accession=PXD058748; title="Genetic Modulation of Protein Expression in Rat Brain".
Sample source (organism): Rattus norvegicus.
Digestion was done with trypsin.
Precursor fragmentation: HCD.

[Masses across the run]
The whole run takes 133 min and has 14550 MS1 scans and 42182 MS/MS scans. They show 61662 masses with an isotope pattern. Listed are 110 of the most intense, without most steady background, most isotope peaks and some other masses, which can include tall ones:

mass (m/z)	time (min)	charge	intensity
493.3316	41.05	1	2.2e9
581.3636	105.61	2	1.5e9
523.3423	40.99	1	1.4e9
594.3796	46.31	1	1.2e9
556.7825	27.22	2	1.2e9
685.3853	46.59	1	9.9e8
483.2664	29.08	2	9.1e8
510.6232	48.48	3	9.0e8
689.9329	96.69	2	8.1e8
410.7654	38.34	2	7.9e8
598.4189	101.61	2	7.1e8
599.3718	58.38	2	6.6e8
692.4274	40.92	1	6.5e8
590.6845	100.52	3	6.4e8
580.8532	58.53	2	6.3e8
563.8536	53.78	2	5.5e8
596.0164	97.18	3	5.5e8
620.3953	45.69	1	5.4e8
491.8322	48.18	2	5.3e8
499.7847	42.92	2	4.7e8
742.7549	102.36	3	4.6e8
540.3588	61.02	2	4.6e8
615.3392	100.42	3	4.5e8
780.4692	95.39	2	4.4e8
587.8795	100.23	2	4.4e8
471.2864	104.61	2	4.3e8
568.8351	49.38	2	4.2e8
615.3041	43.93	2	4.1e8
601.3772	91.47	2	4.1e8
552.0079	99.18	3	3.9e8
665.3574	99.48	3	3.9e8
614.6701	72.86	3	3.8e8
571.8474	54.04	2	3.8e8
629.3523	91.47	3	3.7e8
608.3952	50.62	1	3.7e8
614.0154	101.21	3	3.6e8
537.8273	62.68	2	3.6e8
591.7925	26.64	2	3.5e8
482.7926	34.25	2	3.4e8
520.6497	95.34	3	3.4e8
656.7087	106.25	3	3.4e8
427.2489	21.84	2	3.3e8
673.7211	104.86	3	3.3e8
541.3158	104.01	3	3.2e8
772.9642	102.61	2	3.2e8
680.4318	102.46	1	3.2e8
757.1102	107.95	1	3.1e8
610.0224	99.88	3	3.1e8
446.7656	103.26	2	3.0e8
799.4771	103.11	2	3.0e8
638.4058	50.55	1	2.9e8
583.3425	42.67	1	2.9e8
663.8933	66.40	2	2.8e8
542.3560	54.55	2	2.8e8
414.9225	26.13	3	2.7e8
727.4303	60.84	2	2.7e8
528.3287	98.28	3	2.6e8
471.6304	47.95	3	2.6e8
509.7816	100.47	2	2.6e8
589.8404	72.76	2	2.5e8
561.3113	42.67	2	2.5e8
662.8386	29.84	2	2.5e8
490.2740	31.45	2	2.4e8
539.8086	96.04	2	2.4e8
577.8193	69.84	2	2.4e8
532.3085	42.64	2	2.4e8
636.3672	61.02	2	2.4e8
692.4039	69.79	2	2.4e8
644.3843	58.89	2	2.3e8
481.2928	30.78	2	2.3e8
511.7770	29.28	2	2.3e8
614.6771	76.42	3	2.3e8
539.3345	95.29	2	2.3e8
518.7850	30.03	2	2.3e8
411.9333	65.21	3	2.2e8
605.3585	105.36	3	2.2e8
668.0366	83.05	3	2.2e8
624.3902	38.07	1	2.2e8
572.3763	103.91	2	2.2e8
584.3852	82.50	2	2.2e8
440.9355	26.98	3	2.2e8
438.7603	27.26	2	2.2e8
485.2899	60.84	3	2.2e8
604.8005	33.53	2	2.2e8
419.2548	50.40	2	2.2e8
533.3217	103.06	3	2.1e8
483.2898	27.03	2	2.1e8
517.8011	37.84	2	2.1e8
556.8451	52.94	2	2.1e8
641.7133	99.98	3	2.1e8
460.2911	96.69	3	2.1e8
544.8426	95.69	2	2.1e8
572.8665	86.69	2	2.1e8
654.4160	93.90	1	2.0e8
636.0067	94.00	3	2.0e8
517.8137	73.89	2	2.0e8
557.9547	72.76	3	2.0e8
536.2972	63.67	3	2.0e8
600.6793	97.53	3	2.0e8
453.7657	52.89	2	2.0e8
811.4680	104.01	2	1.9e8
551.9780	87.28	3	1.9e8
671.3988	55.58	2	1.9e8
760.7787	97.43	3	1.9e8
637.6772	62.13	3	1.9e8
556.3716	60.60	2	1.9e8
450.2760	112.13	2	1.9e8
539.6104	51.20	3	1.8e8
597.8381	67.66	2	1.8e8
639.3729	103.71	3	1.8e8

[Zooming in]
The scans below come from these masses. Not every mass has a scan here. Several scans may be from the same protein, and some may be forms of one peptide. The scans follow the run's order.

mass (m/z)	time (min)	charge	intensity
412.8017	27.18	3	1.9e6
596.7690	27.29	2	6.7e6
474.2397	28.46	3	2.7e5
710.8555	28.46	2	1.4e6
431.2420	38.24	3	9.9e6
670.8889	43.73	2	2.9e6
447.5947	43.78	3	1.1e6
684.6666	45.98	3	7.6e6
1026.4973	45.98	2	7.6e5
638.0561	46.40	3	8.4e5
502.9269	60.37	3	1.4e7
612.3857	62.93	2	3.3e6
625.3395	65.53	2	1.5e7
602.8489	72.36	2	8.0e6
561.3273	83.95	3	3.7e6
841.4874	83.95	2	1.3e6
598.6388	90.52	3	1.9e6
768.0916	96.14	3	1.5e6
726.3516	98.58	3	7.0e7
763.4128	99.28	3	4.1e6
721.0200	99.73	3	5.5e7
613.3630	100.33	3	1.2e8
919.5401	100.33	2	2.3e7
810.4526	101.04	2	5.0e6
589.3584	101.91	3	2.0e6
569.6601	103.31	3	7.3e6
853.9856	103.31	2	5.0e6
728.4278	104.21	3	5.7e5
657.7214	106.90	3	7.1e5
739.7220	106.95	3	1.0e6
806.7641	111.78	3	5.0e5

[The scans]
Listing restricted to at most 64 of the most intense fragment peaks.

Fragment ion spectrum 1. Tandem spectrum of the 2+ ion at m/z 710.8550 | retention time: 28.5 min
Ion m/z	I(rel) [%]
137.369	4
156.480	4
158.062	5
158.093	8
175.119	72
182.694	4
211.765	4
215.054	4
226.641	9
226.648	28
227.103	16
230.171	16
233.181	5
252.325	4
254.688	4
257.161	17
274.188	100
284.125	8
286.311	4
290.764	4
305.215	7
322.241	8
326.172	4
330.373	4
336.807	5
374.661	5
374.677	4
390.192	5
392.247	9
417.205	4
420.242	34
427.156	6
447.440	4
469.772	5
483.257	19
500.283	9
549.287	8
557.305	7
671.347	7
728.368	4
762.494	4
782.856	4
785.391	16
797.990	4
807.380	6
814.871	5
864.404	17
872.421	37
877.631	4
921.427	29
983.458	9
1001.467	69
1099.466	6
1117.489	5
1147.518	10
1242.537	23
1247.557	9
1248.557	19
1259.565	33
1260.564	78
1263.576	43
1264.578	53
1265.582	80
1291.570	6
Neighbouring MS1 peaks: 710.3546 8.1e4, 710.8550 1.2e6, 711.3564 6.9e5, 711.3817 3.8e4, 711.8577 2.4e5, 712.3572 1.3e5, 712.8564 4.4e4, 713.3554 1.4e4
Peptide: (+304.21)-DESGGGGGPEVR
Probability correct: 0.99
Protein: RNA methyltransferase (Mepce, G3V656)
Ion assignments:
y1-NH3	158.093
y1	175.119
internal-PE	227.103
y2-NH3	257.161
y2	274.188
internal-GPE	284.125
tag ion	305.215
internal-PEV	326.172
a1	392.247
b1	420.242
y4-NH3	483.257
y4	500.283
b2	549.287
y5	557.305
y7	671.347
y8	728.368
y9	785.391
b6	807.380
b7	864.404
y10	872.421
b8	921.427
y11-H2O	983.458
y11	1001.467
b10	1147.518

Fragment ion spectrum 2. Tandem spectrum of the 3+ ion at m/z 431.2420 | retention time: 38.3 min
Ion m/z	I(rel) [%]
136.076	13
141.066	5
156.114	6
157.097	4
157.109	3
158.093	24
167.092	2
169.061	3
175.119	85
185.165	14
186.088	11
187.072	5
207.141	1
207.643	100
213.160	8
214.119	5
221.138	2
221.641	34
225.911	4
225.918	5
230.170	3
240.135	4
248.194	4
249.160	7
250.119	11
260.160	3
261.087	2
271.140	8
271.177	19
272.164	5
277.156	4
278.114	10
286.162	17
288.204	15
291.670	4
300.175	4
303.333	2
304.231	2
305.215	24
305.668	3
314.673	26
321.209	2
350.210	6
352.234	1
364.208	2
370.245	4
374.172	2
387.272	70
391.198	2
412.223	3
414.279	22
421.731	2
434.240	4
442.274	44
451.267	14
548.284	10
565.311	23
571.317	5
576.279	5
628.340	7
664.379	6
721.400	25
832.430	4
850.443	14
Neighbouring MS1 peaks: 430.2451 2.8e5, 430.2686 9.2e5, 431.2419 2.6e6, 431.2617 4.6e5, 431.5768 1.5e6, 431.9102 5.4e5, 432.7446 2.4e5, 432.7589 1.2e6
Peptide: (+304.21)-HEGVNYIR
Probability correct: 0.99
Protein: Junctional adhesion molecule C (Jam3, Q68FQ2)
Ion assignments:
immonium Y	136.076
internal-GV	157.097
y1-H2O	157.109
y1-NH3	158.093
internal-EG-H2O	169.061
y1	175.119
internal-EG	187.072
internal-VN	214.119
b1^2+	221.641
internal-NY-CO	250.119
internal-GVN	271.140
y2-NH3	271.177
b2-H2O^2+	277.156
internal-NY	278.114
b2^2+	286.162
y2	288.204
tag ion	305.215
b3-H2O^2+	305.668
b3^2+	314.673
b4^2+	364.208
internal-NYI	391.198
b5-H2O^2+	412.223
a1	414.279
y3-NH3	434.240
b1	442.274
y3	451.267
y4-NH3	548.284
y4	565.311
b2	571.317
b3	628.340
y5	664.379
y6	721.400
y7-H2O	832.430
y7	850.443

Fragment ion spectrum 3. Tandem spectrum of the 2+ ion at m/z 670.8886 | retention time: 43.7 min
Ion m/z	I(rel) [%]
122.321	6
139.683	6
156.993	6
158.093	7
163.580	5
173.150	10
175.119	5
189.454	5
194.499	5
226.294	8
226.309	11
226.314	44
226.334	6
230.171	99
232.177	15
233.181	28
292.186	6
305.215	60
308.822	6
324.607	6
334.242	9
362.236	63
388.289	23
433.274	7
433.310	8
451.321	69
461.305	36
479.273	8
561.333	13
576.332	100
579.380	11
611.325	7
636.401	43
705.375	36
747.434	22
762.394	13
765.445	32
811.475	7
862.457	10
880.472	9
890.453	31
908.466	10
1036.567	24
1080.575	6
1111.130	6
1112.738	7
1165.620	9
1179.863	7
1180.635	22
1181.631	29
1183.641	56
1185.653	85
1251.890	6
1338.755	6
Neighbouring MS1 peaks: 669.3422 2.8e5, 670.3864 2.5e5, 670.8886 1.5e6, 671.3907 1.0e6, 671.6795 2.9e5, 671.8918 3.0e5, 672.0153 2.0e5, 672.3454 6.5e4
Peptide: (+304.21)-GVDEGQK(+304.21)
Probability correct: 0.90
Protein: Ankyrin 3 (Ank3, A0ABK0M8U1)
Ion assignments:
tag ion	305.215
a1	334.242
b1	362.236
a2	433.310
y1	451.321
b2	461.305
b3	576.332
y2	579.380
y3	636.401
b4	705.375
y4-H2O	747.434
b5	762.394
y4	765.445
y5-H2O	862.457
y5	880.472
b6	890.453

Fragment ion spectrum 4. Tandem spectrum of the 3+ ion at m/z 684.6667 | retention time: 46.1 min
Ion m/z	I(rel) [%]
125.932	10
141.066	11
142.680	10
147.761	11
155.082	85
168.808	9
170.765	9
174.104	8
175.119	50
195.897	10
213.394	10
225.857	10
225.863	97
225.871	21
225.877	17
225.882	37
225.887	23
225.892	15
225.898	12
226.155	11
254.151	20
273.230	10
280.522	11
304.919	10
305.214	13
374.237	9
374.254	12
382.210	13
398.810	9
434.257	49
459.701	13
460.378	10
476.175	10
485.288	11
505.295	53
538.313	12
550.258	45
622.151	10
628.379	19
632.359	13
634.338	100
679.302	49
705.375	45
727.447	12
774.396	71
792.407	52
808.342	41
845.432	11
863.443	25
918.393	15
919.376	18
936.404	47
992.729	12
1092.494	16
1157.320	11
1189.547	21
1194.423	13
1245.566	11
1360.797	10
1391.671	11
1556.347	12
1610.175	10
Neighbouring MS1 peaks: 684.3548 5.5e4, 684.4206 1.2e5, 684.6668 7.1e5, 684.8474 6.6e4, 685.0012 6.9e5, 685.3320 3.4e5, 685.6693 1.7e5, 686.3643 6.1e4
Peptide: (+304.21)-EAEASAPGVQEESSSNR
Probability correct: 0.99
Protein: PHD finger protein 24 (Phf24, A0A8I6GMB9)
Ion assignments:
internal-PG	155.082
y1	175.119
internal-PGV	254.151
tag ion	305.214
internal-PGVQ	382.210
b1	434.257
y8-H2O^2+	459.701
b2	505.295
y5	550.258
b3	634.338
y6	679.302
b4	705.375
b5-H2O	774.396
b5	792.407
y7	808.342
b6-H2O	845.432
b6	863.443
y8-H2O	918.393
y8-NH3	919.376
y8	936.404
y10	1092.494
y11	1189.547

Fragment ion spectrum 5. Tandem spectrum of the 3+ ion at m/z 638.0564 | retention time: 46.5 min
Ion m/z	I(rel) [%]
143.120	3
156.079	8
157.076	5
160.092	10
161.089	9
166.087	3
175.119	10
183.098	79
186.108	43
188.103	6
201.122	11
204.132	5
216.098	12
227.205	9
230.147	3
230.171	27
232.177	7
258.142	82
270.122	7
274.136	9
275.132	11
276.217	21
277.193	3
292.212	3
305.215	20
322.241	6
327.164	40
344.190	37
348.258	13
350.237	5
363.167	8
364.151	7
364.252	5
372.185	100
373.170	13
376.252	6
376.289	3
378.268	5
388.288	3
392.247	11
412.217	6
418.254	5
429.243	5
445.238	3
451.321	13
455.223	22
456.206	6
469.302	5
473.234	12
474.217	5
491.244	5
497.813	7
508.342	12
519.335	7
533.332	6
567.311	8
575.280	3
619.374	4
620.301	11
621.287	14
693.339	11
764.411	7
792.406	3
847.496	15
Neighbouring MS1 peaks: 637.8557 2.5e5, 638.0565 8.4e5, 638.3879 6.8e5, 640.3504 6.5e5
Peptide: (+304.21)-K(+304.21)AEGAPNQGK(+304.21)
Probability correct: 0.90
Protein: Ribosome-binding protein 1 (Rrbp1, F1M853)
Ion assignments:
tag ion	305.215
y1	451.321
b3^2+	469.302
b4^2+	497.813
y2	508.342
b5^2+	533.332
y3-NH3	619.374
y5	847.496

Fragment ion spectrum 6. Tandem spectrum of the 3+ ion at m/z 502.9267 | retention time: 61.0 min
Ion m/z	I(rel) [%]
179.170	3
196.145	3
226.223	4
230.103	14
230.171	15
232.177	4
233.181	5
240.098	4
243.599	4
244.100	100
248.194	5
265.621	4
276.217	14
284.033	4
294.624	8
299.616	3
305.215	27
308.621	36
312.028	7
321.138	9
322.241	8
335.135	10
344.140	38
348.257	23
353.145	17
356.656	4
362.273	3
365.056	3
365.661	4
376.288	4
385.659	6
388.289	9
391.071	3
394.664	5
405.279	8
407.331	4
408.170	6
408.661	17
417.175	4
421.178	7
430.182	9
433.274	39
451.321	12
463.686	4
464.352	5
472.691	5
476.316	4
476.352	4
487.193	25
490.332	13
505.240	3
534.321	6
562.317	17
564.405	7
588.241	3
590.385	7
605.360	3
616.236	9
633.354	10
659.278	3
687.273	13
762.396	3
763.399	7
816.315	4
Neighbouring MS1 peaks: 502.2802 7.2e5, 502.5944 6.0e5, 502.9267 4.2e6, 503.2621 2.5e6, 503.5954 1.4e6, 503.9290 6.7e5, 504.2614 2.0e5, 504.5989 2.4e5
Peptide: (+42.01)-MDLGEEPLEK(+304.21)
Probability correct: 0.40
Other candidates: something else 0.60
Protein: Ectonucleotide pyrophosphatase/phosphodiesterase family member 1 (Enpp1, Q924C3), if the peptide is right
Ion assignments:
tag ion	305.215
y1	451.321
b5	588.241

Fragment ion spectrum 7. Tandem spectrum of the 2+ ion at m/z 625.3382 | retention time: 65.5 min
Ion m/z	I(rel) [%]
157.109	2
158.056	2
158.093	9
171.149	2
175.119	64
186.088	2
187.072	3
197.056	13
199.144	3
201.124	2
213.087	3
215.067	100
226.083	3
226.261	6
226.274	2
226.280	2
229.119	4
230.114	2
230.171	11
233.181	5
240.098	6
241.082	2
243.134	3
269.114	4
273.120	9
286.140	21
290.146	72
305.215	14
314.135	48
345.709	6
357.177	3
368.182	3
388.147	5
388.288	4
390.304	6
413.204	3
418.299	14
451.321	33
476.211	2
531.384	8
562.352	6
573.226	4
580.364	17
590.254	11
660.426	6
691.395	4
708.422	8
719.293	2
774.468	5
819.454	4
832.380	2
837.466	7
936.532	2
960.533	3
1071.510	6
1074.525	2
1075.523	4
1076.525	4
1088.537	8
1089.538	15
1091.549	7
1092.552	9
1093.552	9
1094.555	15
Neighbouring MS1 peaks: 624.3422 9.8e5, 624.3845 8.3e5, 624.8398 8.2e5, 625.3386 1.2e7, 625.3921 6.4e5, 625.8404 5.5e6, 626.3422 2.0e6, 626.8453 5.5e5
Peptide: (+304.21)-LLENADDR
Probability correct: 0.99
Protein: Ephexin-1 (Ngef, Q5BKC9)
Ion assignments:
y1-H2O	157.109
y1-NH3	158.093
y1	175.119
y2-NH3	273.120
y2	290.146
tag ion	305.215
internal-LEN	357.177
y3-NH3	388.147
a1	390.304
b1	418.299
y4	476.211
b2	531.384
y5-NH3	573.226
y5	590.254
b3	660.426
y6	719.293
b4	774.468
y7	832.380
b6	960.533

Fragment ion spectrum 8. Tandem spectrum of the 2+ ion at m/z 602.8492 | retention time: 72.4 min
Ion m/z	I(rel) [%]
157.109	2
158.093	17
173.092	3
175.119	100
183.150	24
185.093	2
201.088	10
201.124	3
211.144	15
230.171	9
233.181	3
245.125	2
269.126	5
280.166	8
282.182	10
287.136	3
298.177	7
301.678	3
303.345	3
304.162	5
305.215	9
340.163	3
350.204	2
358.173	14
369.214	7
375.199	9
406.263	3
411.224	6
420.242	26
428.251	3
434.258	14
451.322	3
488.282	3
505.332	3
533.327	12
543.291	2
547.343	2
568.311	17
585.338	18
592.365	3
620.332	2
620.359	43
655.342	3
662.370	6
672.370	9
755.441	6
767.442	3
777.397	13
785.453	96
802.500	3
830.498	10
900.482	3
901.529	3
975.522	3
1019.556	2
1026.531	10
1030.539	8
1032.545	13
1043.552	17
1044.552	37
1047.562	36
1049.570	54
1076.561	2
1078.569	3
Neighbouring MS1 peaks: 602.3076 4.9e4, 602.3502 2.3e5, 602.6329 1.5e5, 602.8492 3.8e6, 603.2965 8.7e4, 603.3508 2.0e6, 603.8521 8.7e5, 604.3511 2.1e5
Peptide: (+304.21)-DLSPIAER
Probability correct: 0.99
Protein: Voltage-gated potassium channel subunit beta-1 (Kcnab1, P63144)
Ion assignments:
y1-H2O	157.109
y1-NH3	158.093
internal-AE-CO	173.092
y1	175.119
internal-PI-CO	183.150
internal-SP	185.093
internal-AE	201.088
internal-LS	201.124
internal-PI	211.144
internal-LSP-H2O	280.166
internal-PIA	282.182
y2-NH3	287.136
internal-LSP	298.177
y2	304.162
tag ion	305.215
y3-NH3	358.173
internal-SPIA	369.214
y3	375.199
internal-PIAE	411.224
b1	420.242
y4	488.282
a2	505.332
b2	533.327
y5-NH3	568.311
y5	585.338
a3	592.365
b3	620.359
y6-NH3	655.342
y6	672.370
y7-H2O	767.442
y7	785.453
a5	802.500
b5	830.498
b6	901.529

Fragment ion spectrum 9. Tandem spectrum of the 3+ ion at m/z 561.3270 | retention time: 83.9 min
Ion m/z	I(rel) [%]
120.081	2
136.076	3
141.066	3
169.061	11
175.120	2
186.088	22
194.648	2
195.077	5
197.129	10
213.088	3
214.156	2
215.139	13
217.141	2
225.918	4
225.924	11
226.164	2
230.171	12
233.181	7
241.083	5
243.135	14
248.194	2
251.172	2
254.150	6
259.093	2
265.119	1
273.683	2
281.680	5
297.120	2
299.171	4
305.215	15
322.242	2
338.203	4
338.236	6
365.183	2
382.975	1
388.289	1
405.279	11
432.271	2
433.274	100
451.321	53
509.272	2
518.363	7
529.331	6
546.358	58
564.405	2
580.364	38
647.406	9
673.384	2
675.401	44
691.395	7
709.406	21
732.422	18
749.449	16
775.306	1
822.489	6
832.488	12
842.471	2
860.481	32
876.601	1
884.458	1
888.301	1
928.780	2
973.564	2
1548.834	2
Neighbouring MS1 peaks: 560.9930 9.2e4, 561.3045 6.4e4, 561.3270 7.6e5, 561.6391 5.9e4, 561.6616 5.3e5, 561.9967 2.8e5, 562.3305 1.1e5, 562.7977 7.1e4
Peptide: (+304.21)-QLEGQLEEK(+304.21)
Probability correct: 0.99
Protein: Liprin-alpha-4 (Ppfia4, Q91Z80)
Ion assignments:
internal-GQ	186.088
internal-LE-CO	215.139
y1^2+	226.164
internal-EE-H2O	241.083
internal-LE	243.135
internal-EE	259.093
y2-H2O^2+	281.680
internal-GQL	299.171
tag ion	305.215
a1	405.279
b1	433.274
y1	451.321
a2	518.363
b2-NH3	529.331
b2	546.358
y2	580.364
a3	647.406
b3	675.401
y3-H2O	691.395
y3	709.406
b4	732.422
y4	822.489
a5	832.488
b5-H2O	842.471
b5	860.481
b6	973.564

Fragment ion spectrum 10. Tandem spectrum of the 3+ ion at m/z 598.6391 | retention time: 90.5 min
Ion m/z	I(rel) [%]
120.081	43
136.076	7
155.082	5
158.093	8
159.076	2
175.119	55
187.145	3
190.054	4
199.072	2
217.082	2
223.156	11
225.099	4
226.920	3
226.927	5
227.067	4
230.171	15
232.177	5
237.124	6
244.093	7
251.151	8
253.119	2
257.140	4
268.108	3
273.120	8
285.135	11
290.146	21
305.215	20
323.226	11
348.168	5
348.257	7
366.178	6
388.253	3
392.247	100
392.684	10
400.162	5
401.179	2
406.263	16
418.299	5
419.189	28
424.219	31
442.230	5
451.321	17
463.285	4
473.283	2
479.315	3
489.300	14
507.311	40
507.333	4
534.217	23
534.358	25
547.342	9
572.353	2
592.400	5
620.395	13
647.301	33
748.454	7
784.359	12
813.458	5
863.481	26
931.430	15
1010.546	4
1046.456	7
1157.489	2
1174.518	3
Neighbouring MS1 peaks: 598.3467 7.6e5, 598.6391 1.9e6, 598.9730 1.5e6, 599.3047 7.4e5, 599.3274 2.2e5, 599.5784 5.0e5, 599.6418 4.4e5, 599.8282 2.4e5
Peptide: (+304.21)-TTLQDFHLDEDR
Probability correct: 0.99
Protein: Alpha-2 antiplasmin (Serpinf1, Q68G45)
Ion assignments:
immonium F	120.081
y1-NH3	158.093
y1	175.119
internal-HL-CO	223.156
internal-QD	244.093
internal-HL	251.151
internal-FH-CO	257.140
y2-NH3	273.120
internal-FH	285.135
y2	290.146
tag ion	305.215
internal-HLD	366.178
y6^2+	392.684
internal-DFH	400.162
y3-H2O	401.179
b1	406.263
y3	419.189
a2	479.315
b2-H2O	489.300
b2	507.311
y4	534.217
a3	592.400
b3	620.395
y5	647.301
b4	748.454
y6	784.359
b5	863.481
y7	931.430
b6	1010.546
y8	1046.456
y9-NH3	1157.489
y9	1174.518

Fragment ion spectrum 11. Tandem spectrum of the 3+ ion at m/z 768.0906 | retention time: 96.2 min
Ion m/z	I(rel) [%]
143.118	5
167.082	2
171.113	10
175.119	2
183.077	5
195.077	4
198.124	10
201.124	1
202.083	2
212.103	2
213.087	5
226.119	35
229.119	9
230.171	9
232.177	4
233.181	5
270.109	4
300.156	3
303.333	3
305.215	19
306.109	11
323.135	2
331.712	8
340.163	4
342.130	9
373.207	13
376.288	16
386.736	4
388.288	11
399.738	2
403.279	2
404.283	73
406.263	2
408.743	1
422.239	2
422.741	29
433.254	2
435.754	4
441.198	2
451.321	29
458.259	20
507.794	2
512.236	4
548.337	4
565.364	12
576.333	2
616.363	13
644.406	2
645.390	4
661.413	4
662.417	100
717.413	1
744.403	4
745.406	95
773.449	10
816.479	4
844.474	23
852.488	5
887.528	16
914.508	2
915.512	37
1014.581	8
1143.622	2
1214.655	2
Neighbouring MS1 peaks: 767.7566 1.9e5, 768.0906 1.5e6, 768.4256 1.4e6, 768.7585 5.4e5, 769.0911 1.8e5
Peptide: (+304.21)-VPDEVAVEASNPQPNK(+304.21)
Probability correct: 0.99
Protein: Cap binding complex dependent translation initiation factor (Ctif, A0A8I6AIM0)
Ion assignments:
internal-VA-CO	143.118
internal-VA	171.113
internal-PQ-CO	198.124
internal-EV-CO	201.124
internal-SN	202.083
internal-NP	212.103
internal-PD	213.087
internal-PQ	226.119
internal-EV	229.119
internal-EVA	300.156
tag ion	305.215
y3^2+	331.712
internal-NPQ	340.163
internal-PDE	342.130
a1	376.288
b1	404.283
y5-NH3^2+	435.754
internal-PDEV	441.198
y1	451.321
internal-PDEVA	512.236
y2-NH3	548.337
y2	565.364
b3	616.363
y3-H2O	644.406
y3-NH3	645.390
y3	662.417
a4	717.413
b4	745.406
y4-NH3	773.449
a5	816.479
b5	844.474
y5	887.528
b6	915.512
b7	1014.581
b8	1143.622
b9	1214.655

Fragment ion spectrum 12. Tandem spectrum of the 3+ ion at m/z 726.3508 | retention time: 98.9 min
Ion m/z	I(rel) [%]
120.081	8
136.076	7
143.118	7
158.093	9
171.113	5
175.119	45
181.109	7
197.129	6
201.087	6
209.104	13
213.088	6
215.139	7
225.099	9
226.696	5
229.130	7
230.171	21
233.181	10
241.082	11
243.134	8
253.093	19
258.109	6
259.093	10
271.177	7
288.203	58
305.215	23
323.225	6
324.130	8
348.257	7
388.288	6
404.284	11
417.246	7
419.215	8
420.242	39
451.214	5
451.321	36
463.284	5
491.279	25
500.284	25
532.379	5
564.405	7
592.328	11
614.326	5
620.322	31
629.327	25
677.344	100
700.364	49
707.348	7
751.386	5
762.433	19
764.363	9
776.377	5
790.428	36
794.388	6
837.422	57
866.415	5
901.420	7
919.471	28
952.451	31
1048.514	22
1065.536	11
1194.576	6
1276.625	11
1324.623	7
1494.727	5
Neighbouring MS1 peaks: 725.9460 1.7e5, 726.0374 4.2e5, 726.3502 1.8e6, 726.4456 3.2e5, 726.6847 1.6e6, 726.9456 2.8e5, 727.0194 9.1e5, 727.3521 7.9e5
Peptide: (+304.21)-DAEGLEEIDHAEM(+15.99)ELR
Probability correct: 0.99
Protein: Isoform XA of Plasma membrane calcium-transporting ATPase 4 (Atp2b4, Q64542-2) (or a close relative)
Ion assignments:
internal-GL-CO	143.118
y1-NH3	158.093
internal-GL	171.113
y1	175.119
internal-HA-CO	181.109
internal-AE	201.087
internal-HA	209.104
internal-LE-CO	215.139
internal-DH-CO	225.099
internal-EE-H2O	241.082
internal-LE	243.134
internal-DH	253.093
internal-AEG	258.109
internal-EE	259.093
y2-NH3	271.177
y2	288.203
tag ion	305.215
internal-DHA	324.130
y3	417.246
y7-CH4SO^2+	419.215
b1	420.242
y7^2+	451.214
a2	463.284
b2	491.279
y4-CH4SO	500.284
a3	592.328
b3	620.322
y5-CH4SO	629.327
b4	677.344
y6-CH4SO	700.364
b10^2+	707.348
a5	762.433
y6	764.363
b5	790.428
y7-CH4SO	837.422
y7	901.420
b6	919.471
y8-CH4SO	952.451
b7	1048.514
y9-CH4SO	1065.536
y10-CH4SO	1194.576
b9	1276.625

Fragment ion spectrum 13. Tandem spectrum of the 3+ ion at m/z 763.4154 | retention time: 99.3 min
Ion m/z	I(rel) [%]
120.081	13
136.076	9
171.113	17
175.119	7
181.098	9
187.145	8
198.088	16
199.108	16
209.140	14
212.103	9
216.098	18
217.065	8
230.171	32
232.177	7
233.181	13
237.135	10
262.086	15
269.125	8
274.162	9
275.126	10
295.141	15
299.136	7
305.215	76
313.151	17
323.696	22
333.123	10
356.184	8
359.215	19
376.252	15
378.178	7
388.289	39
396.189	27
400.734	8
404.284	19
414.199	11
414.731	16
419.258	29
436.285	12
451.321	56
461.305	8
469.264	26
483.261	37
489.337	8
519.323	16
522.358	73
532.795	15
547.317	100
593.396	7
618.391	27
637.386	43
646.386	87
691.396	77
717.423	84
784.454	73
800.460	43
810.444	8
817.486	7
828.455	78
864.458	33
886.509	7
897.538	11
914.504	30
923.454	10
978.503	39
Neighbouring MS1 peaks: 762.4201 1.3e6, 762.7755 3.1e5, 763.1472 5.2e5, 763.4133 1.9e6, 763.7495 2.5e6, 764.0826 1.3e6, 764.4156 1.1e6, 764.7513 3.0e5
Peptide: (+304.21)-NQVAM(+15.99)NPTNTIFDAK(+304.21)
Probability correct: 0.99
Protein: Heat shock-related 70 kDa protein 2 (Hspa2, P14659)
Ion assignments:
immonium F	120.081
internal-VA	171.113
internal-PT-H2O	181.098
internal-TN-H2O	198.088
internal-PT	199.108
internal-NP	212.103
internal-TN	216.098
internal-M(+15.99)N	262.086
internal-NPT-H2O	295.141
tag ion	305.215
internal-NPT	313.151
internal-AM(+15.99)N	333.123
internal-PTNT	414.199
b1	419.258
y1	451.321
a2	519.323
y2	522.358
b2	547.317
a3	618.391
y3	637.386
b3	646.386
b4	717.423
y4	784.454
b5-CH4SO	800.460
b5	864.458
y5	897.538
b6-CH4SO	914.504
b6	978.503

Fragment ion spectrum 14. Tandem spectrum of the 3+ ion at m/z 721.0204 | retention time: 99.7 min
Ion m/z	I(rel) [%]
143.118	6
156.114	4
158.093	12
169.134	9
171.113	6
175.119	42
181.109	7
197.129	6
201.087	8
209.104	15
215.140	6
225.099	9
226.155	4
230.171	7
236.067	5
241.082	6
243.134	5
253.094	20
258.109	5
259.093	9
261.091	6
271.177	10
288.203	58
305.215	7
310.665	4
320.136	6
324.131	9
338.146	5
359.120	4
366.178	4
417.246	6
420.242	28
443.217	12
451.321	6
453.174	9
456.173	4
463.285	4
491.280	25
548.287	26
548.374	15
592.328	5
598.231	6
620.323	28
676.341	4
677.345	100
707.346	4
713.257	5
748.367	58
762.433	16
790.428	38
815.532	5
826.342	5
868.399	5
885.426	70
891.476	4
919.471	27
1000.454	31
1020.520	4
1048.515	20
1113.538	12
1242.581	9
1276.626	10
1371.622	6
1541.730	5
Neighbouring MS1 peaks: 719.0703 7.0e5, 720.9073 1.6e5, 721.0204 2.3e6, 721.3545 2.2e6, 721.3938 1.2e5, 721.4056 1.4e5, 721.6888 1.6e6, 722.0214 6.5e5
Compared with scan 12, the neutral mass is about 15.99 Da lighter. Shared peaks include that scan's b5, b6, b7, b9, b10^2+, y1, y2 and y3. Moved by the same mass, divided by the ion's charge: that scan's y6 to 748.367, y7 to 885.426, y7^2+ to 443.217.
Peptide: (+304.21)-DAEGLEEIDHAEMELR
Probability correct: 0.99
Protein: Isoform XA of Plasma membrane calcium-transporting ATPase 4 (Atp2b4, Q64542-2) (or a close relative)
Ion assignments:
internal-GL-CO	143.118
y1-NH3	158.093
internal-GL	171.113
y1	175.119
internal-HA-CO	181.109
internal-AE	201.087
internal-HA	209.104
internal-LE-CO	215.140
internal-DH-CO	225.099
internal-EE-H2O	241.082
internal-LE	243.134
internal-DH	253.094
internal-AEG	258.109
internal-EE	259.093
internal-EM	261.091
y2-NH3	271.177
y2	288.203
tag ion	305.215
internal-HAE-H2O	320.136
internal-DHA	324.131
internal-HAE	338.146
y6-NH3^2+	366.178
y3	417.246
b1	420.242
y7^2+	443.217
internal-DHAE	453.174
a2	463.285
b2	491.280
y4	548.287
a3	592.328
b3	620.323
b4	677.345
b10^2+	707.346
y6	748.367
a5	762.433
b5	790.428
y7-NH3	868.399
y7	885.426
a6	891.476
b6	919.471
y8	1000.454
a7	1020.520
b7	1048.515
y9	1113.538
y10	1242.581
b9	1276.626
y11	1371.622
y13	1541.730

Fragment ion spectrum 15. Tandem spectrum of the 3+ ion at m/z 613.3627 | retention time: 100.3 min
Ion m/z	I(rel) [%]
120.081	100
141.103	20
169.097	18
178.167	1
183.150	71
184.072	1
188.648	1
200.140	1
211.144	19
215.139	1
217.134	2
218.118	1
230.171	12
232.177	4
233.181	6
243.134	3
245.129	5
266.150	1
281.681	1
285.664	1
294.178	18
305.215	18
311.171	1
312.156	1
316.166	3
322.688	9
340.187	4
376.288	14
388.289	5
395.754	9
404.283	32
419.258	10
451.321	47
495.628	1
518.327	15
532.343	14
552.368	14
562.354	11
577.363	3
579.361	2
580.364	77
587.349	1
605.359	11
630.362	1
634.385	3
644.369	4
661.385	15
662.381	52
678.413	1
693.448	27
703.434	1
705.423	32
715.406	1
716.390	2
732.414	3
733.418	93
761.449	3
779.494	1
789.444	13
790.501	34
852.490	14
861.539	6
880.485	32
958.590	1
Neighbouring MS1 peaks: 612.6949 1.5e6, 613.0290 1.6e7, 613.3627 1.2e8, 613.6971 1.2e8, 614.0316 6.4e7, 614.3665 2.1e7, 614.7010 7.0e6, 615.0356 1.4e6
Peptide: (+304.21)-VNSGAFPAPIEK(+304.21)
Probability correct: 0.99
Protein: Ig gamma-2A chain C region (Igg-2a, P20760)
Ion assignments:
immonium F	120.081
internal-PA-CO	141.103
internal-PA	169.097
internal-PI-CO	183.150
internal-PI	211.144
internal-IE-CO	215.139
internal-FP-CO	217.134
internal-IE	243.134
internal-FP	245.129
internal-PAP	266.150
y2-H2O^2+	281.681
tag ion	305.215
internal-AFP	316.166
internal-PIE	340.187
a1	376.288
y4^2+	395.754
b1	404.283
y1	451.321
b2	518.327
y2-H2O	562.354
a3	577.363
y2	580.364
b3-H2O	587.349
b3	605.359
a4	634.385
b4-H2O	644.369
b4	662.381
y3	693.448
a5	705.423
b5-H2O	715.406
b5-NH3	716.390
b5	733.418
y4	790.501
a6	852.490
y5	861.539
b6	880.485
y6	958.590

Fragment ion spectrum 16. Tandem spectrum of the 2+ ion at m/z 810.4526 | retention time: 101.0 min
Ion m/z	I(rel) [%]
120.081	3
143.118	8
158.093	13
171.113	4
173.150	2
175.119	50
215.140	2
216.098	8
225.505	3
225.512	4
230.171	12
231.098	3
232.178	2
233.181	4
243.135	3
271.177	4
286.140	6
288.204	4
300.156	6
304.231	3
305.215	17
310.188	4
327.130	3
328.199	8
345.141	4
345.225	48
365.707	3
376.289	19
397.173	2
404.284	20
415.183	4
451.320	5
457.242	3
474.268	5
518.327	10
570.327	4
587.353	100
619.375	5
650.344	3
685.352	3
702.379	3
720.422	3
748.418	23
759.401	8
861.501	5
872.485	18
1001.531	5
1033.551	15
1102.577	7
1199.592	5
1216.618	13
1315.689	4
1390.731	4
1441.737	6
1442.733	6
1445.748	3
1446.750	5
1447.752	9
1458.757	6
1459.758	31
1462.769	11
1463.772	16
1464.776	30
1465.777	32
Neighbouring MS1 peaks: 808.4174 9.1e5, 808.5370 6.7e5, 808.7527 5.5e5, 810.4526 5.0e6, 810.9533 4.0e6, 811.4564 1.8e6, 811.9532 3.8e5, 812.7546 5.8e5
Peptide: (+304.21)-VNTEIGDLEGLR
Probability correct: 0.99
Protein: Complement C4 (C4, P08649)
Ion assignments:
internal-IG-CO	143.118
y1-NH3	158.093
internal-IG	171.113
y1	175.119
internal-EI-CO	215.140
internal-NT	216.098
internal-TE	231.098
internal-EI	243.135
y2-NH3	271.177
internal-IGD	286.140
y2	288.204
internal-EIG	300.156
tag ion	305.215
internal-NTE-H2O	327.130
y3-NH3	328.199
internal-NTE	345.141
y3	345.225
a1	376.289
b1	404.284
internal-EIGD	415.183
y4-NH3	457.242
y4	474.268
b2	518.327
y5-NH3	570.327
y5	587.353
b3	619.375
y6-NH3	685.352
y6	702.379
a4	720.422
b4	748.418
y7	759.401
b5	861.501
y8	872.485
y9	1001.531
b7	1033.551
y10	1102.577
y11-NH3	1199.592
y11	1216.618

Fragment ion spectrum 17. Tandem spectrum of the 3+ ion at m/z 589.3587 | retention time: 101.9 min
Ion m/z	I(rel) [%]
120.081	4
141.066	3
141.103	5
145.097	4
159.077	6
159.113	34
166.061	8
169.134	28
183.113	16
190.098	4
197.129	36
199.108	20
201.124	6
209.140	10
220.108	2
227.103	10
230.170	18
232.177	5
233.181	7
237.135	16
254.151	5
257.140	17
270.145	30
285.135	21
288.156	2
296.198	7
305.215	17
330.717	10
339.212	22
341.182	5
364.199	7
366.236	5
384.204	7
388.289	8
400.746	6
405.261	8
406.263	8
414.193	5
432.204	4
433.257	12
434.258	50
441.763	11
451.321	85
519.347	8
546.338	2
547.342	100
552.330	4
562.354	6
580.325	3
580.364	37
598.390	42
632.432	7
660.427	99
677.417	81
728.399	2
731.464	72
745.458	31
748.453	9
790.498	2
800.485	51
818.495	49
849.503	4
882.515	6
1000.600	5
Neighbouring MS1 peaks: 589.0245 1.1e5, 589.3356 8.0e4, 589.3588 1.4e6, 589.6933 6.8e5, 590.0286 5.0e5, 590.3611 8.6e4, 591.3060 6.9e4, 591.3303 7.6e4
Peptide: (+304.21)-ELLASVTAPEK(+304.21)
Probability correct: 0.99
Protein: Alpha-2 antiplasmin (Serpinf1, Q68G45)
Ion assignments:
internal-AS-H2O	141.066
internal-AS	159.077
internal-VT-H2O	183.113
internal-PE-CO	199.108
internal-VT	201.124
internal-PE	227.103
internal-TAP	270.145
internal-SVT	288.156
tag ion	305.215
y3^2+	339.212
a1	406.263
b1	434.258
y1	451.321
a2	519.347
b2	547.342
y2-H2O	562.354
y2	580.364
a3	632.432
b3	660.427
y3	677.417
b4	731.464
y4	748.453
a5	790.498
b5-H2O	800.485
b5	818.495
y5	849.503
b7-H2O	1000.600

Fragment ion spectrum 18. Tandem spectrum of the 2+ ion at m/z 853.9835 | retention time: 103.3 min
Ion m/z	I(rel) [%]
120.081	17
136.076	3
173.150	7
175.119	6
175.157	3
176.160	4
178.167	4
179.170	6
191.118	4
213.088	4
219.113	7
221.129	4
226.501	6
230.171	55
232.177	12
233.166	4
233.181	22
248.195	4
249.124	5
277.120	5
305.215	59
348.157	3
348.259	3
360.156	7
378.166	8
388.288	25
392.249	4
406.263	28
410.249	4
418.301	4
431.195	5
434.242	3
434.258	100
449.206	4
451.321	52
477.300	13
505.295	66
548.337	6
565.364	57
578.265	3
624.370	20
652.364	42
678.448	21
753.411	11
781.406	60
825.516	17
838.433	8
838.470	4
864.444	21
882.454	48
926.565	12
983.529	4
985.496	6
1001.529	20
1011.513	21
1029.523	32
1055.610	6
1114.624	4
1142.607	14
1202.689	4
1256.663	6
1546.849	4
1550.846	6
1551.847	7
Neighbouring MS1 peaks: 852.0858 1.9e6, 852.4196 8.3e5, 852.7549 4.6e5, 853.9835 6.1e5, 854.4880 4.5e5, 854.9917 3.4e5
Peptide: (+304.21)-EAFETFINK(+304.21)
Probability correct: 0.99
Protein: Cullin-4B (Cul4b, A6JMK5)
Ion assignments:
immonium F	120.081
internal-AF-CO	191.118
internal-AF	219.113
internal-TF-CO	221.129
internal-TF	249.124
internal-FE	277.120
tag ion	305.215
internal-AFE	348.157
internal-FET-H2O	360.156
internal-FET	378.166
a1	406.263
b1	434.258
internal-AFET	449.206
y1	451.321
a2	477.300
b2	505.295
y2-NH3	548.337
y2	565.364
a3	624.370
b3	652.364
y3	678.448
a4	753.411
b4	781.406
y4	825.516
b5-H2O	864.444
b5	882.454
y5	926.565
a6	1001.529
b6-H2O	1011.513
b6	1029.523
y6	1055.610
b7	1142.607

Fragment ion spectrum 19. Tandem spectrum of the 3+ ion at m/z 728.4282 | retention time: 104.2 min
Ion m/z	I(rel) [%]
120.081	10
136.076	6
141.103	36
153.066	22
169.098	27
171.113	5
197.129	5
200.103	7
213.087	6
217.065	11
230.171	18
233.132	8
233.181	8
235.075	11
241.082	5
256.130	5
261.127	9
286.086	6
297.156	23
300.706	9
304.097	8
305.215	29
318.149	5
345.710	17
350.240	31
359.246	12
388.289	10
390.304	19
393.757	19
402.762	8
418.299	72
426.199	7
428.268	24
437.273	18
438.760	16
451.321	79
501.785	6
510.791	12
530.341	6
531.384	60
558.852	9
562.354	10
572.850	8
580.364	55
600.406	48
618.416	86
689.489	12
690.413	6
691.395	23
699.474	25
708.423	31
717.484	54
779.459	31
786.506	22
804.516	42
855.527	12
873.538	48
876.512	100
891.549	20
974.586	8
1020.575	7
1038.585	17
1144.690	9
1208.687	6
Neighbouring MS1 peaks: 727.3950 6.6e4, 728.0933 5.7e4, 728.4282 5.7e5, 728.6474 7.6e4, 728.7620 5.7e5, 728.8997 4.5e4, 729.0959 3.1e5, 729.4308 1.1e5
Peptide: (+304.21)-IISVSSM(+15.99)LGVPAQEK(+304.21)
Probability correct: 0.99
Protein: Thiamine-triphosphatase (Thtpa, Q8CGV7)
Ion assignments:
internal-PA-CO	141.103
internal-PA	169.098
internal-LG	171.113
internal-VP	197.129
internal-AQ	200.103
internal-SM(+15.99)-H2O	217.065
internal-M(+15.99)L-CO	233.132
internal-SM(+15.99)	235.075
internal-M(+15.99)L	261.127
internal-PAQ	297.156
tag ion	305.215
internal-M(+15.99)LG	318.149
y3-H2O^2+	345.710
a1	390.304
b1	418.299
internal-PAQE	426.199
y5^2+	438.760
y1	451.321
b2	531.384
y2-H2O	562.354
y2	580.364
b3-H2O	600.406
b3	618.416
a4	689.489
y3-H2O	690.413
y3-NH3	691.395
b4-H2O	699.474
y3	708.423
b4	717.484
y4	779.459
b5-H2O	786.506
b5	804.516
b6-H2O	873.538
y5	876.512
b6	891.549
b7-CH4SO	974.586
b7-H2O	1020.575
b7	1038.585
b9-CH4SO	1144.690
b9	1208.687

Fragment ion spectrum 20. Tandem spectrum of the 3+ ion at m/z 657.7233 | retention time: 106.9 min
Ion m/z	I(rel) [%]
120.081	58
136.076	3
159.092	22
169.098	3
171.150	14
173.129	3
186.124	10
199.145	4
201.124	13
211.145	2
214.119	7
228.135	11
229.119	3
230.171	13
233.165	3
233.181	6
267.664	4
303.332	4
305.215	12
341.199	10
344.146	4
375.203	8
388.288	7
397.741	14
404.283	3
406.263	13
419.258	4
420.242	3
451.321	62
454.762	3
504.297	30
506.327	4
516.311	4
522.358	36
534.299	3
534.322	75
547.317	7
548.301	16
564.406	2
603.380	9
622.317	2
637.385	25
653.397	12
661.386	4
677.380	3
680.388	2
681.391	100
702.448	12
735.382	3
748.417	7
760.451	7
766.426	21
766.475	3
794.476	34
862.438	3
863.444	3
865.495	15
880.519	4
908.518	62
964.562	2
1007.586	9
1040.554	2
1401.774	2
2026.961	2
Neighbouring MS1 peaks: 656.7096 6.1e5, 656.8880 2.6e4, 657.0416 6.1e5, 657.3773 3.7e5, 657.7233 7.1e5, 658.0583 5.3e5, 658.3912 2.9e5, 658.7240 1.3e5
Peptide: (+304.21)-TQFLNVVVEDAK(+304.21)
Probability correct: 0.99
Protein: Interferon gamma inducible protein, isoform CRA_a (Ifi47, A6HDU9)
Ion assignments:
immonium F	120.081
internal-VV-CO	171.150
internal-NV-CO	186.124
internal-VV	199.145
internal-VE-CO	201.124
internal-NV	214.119
internal-LN	228.135
internal-VE	229.119
tag ion	305.215
internal-VED	344.146
y4-NH3^2+	375.203
b1	406.263
y1	451.321
a2	506.327
b2-H2O	516.311
y2	522.358
b2	534.322
y3	637.385
a3	653.397
b3	681.391
y4-H2O	748.417
y4	766.426
a4	766.475
b4	794.476
y5	865.495
a5	880.519
b5	908.518
y6	964.562
b6	1007.586

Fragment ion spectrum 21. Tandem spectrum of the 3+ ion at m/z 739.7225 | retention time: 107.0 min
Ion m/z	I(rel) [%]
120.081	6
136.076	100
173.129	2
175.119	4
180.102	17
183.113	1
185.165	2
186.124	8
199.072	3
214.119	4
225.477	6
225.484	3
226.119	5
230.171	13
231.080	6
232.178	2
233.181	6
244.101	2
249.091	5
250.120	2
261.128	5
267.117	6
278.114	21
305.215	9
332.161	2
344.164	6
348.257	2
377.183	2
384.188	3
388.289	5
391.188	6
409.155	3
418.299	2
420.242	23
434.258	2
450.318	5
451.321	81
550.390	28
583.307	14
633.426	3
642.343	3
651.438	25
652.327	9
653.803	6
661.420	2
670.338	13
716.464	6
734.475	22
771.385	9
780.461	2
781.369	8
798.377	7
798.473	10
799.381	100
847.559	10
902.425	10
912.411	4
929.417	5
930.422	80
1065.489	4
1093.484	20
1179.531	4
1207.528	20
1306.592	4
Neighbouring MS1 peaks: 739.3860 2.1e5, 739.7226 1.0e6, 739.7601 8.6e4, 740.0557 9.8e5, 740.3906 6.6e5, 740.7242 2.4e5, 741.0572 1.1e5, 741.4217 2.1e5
Peptide: (+304.21)-DYSEMYNVIM(+15.99)TVK(+304.21)
Probability correct: 0.99
Protein: Sodium-dependent neutral amino acid transporter SLC6A17 (Slc6a17, P31662)
Ion assignments:
immonium Y	136.076
internal-NV-CO	186.124
internal-NV	214.119
internal-M(+15.99)T-H2O	231.080
internal-M(+15.99)T	249.091
internal-YN-CO	250.120
internal-IM(+15.99)	261.128
internal-YN	278.114
tag ion	305.215
internal-YNV	377.183
internal-MYN	409.155
b1	420.242
y1	451.321
y2	550.390
b2	583.307
y3-H2O	633.426
a3	642.343
y3	651.438
b3-H2O	652.327
b3	670.338
y4-CH4SO	734.475
a4	771.385
y4-H2O	780.461
b4-H2O	781.369
y4	798.473
b4	799.381
y5-CH4SO	847.559
a5	902.425
b5-H2O	912.411
b5	930.422
a6	1065.489
b6	1093.484
a7	1179.531
b7	1207.528
b8	1306.592

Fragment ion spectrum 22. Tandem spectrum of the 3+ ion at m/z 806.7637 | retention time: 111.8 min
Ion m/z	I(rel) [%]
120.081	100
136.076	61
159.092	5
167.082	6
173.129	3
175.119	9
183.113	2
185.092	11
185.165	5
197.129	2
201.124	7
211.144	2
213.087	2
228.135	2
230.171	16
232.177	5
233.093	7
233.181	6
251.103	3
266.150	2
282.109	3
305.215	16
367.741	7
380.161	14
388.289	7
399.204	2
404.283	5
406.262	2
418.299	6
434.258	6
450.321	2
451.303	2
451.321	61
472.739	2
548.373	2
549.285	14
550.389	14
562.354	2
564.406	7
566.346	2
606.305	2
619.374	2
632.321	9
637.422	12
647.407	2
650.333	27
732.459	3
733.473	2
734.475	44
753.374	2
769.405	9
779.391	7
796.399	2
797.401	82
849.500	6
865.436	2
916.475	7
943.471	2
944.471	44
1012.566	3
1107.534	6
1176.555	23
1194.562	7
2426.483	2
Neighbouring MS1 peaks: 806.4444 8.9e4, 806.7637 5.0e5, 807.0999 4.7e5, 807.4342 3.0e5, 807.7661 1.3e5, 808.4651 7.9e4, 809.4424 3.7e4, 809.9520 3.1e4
Peptide: (+304.21)-EDTFFYSLVYDPSVK(+304.21)
Probability correct: 0.99
Protein: Metastasis associated 1 family, member 3 (Mta3, A0A0G2JTK6)
Ion assignments:
immonium F	120.081
immonium Y	136.076
internal-PS-H2O	167.082
internal-SL-CO	173.129
internal-SL-H2O	183.113
internal-PS	185.092
internal-SL	201.124
internal-DP	213.087
internal-YS-H2O	233.093
internal-YS	251.103
tag ion	305.215
y4^2+	367.741
a1	406.262
b1	434.258
y1	451.321
b2	549.285
y2	550.389
b3-H2O	632.321
y3	637.422
b3	650.333
y4	734.475
a4	769.405
b4-H2O	779.391
b4	797.401
y5	849.500
a5	916.475
b5	944.471
y6	1012.566
b6	1107.534
b7-H2O	1176.555
b7	1194.562

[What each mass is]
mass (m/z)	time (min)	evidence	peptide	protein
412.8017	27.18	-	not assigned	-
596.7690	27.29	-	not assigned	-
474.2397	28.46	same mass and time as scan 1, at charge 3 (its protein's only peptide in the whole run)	(+304.21)-DESGGGGGPEVR	Mepce (rests on one peptide)
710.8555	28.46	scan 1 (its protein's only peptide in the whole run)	(+304.21)-DESGGGGGPEVR	Mepce (rests on one peptide)
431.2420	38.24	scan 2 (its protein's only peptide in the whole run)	(+304.21)-HEGVNYIR	Jam3 (rests on one peptide)
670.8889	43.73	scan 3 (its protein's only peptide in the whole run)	(+304.21)-GVDEGQK(+304.21)	Ank3 (rests on one peptide)
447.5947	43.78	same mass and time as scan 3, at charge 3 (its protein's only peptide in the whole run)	(+304.21)-GVDEGQK(+304.21)	Ank3 (rests on one peptide)
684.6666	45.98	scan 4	(+304.21)-EAEASAPGVQEESSSNR	Phf24
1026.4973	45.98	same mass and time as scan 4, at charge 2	(+304.21)-EAEASAPGVQEESSSNR	Phf24
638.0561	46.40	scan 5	(+304.21)-K(+304.21)AEGAPNQGK(+304.21)	Rrbp1
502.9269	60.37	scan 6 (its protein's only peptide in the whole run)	(+42.01)-MDLGEEPLEK(+304.21) (only a guess)	Enpp1, if the peptide is right (rests on one peptide)
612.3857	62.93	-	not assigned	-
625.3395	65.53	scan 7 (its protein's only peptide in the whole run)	(+304.21)-LLENADDR	Ngef (rests on one peptide)
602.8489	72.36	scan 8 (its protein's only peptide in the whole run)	(+304.21)-DLSPIAER	Kcnab1 (rests on one peptide)
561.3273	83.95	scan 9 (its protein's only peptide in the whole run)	(+304.21)-QLEGQLEEK(+304.21)	Ppfia4 (rests on one peptide)
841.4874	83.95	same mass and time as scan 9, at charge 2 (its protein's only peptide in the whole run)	(+304.21)-QLEGQLEEK(+304.21)	Ppfia4 (rests on one peptide)
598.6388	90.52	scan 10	(+304.21)-TTLQDFHLDEDR	Serpinf1
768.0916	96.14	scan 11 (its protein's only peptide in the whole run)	(+304.21)-VPDEVAVEASNPQPNK(+304.21)	Ctif (rests on one peptide)
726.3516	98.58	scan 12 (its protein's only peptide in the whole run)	(+304.21)-DAEGLEEIDHAEM(+15.99)ELR	Atp2b4 (or a close relative) (rests on one peptide)
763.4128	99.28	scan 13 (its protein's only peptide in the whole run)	(+304.21)-NQVAM(+15.99)NPTNTIFDAK(+304.21)	Hspa2 (rests on one peptide)
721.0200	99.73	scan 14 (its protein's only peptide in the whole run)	(+304.21)-DAEGLEEIDHAEMELR	Atp2b4 (or a close relative) (rests on one peptide)
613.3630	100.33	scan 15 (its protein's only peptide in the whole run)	(+304.21)-VNSGAFPAPIEK(+304.21)	Igg-2a (rests on one peptide)
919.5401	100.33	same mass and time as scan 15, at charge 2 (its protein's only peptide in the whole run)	(+304.21)-VNSGAFPAPIEK(+304.21)	Igg-2a (rests on one peptide)
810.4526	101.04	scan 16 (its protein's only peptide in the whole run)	(+304.21)-VNTEIGDLEGLR	C4 (rests on one peptide)
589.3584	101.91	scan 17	(+304.21)-ELLASVTAPEK(+304.21)	Serpinf1
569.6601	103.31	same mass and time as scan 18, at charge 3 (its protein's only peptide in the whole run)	(+304.21)-EAFETFINK(+304.21)	Cul4b (rests on one peptide)
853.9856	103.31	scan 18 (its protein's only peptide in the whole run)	(+304.21)-EAFETFINK(+304.21)	Cul4b (rests on one peptide)
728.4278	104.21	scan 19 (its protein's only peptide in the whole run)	(+304.21)-IISVSSM(+15.99)LGVPAQEK(+304.21)	Thtpa (rests on one peptide)
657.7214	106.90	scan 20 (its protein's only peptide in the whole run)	(+304.21)-TQFLNVVVEDAK(+304.21)	Ifi47 (rests on one peptide)
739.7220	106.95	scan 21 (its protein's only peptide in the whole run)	(+304.21)-DYSEMYNVIM(+15.99)TVK(+304.21)	Slc6a17 (rests on one peptide)
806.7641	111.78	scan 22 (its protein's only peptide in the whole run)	(+304.21)-EDTFFYSLVYDPSVK(+304.21)	Mta3 (rests on one peptide)

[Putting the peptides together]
- Scans 10 and 17: 2 peptides of Alpha-2 antiplasmin (Serpinf1, Q68G45). These scans cover residues 124-134 and 226-237 of its 418 residues.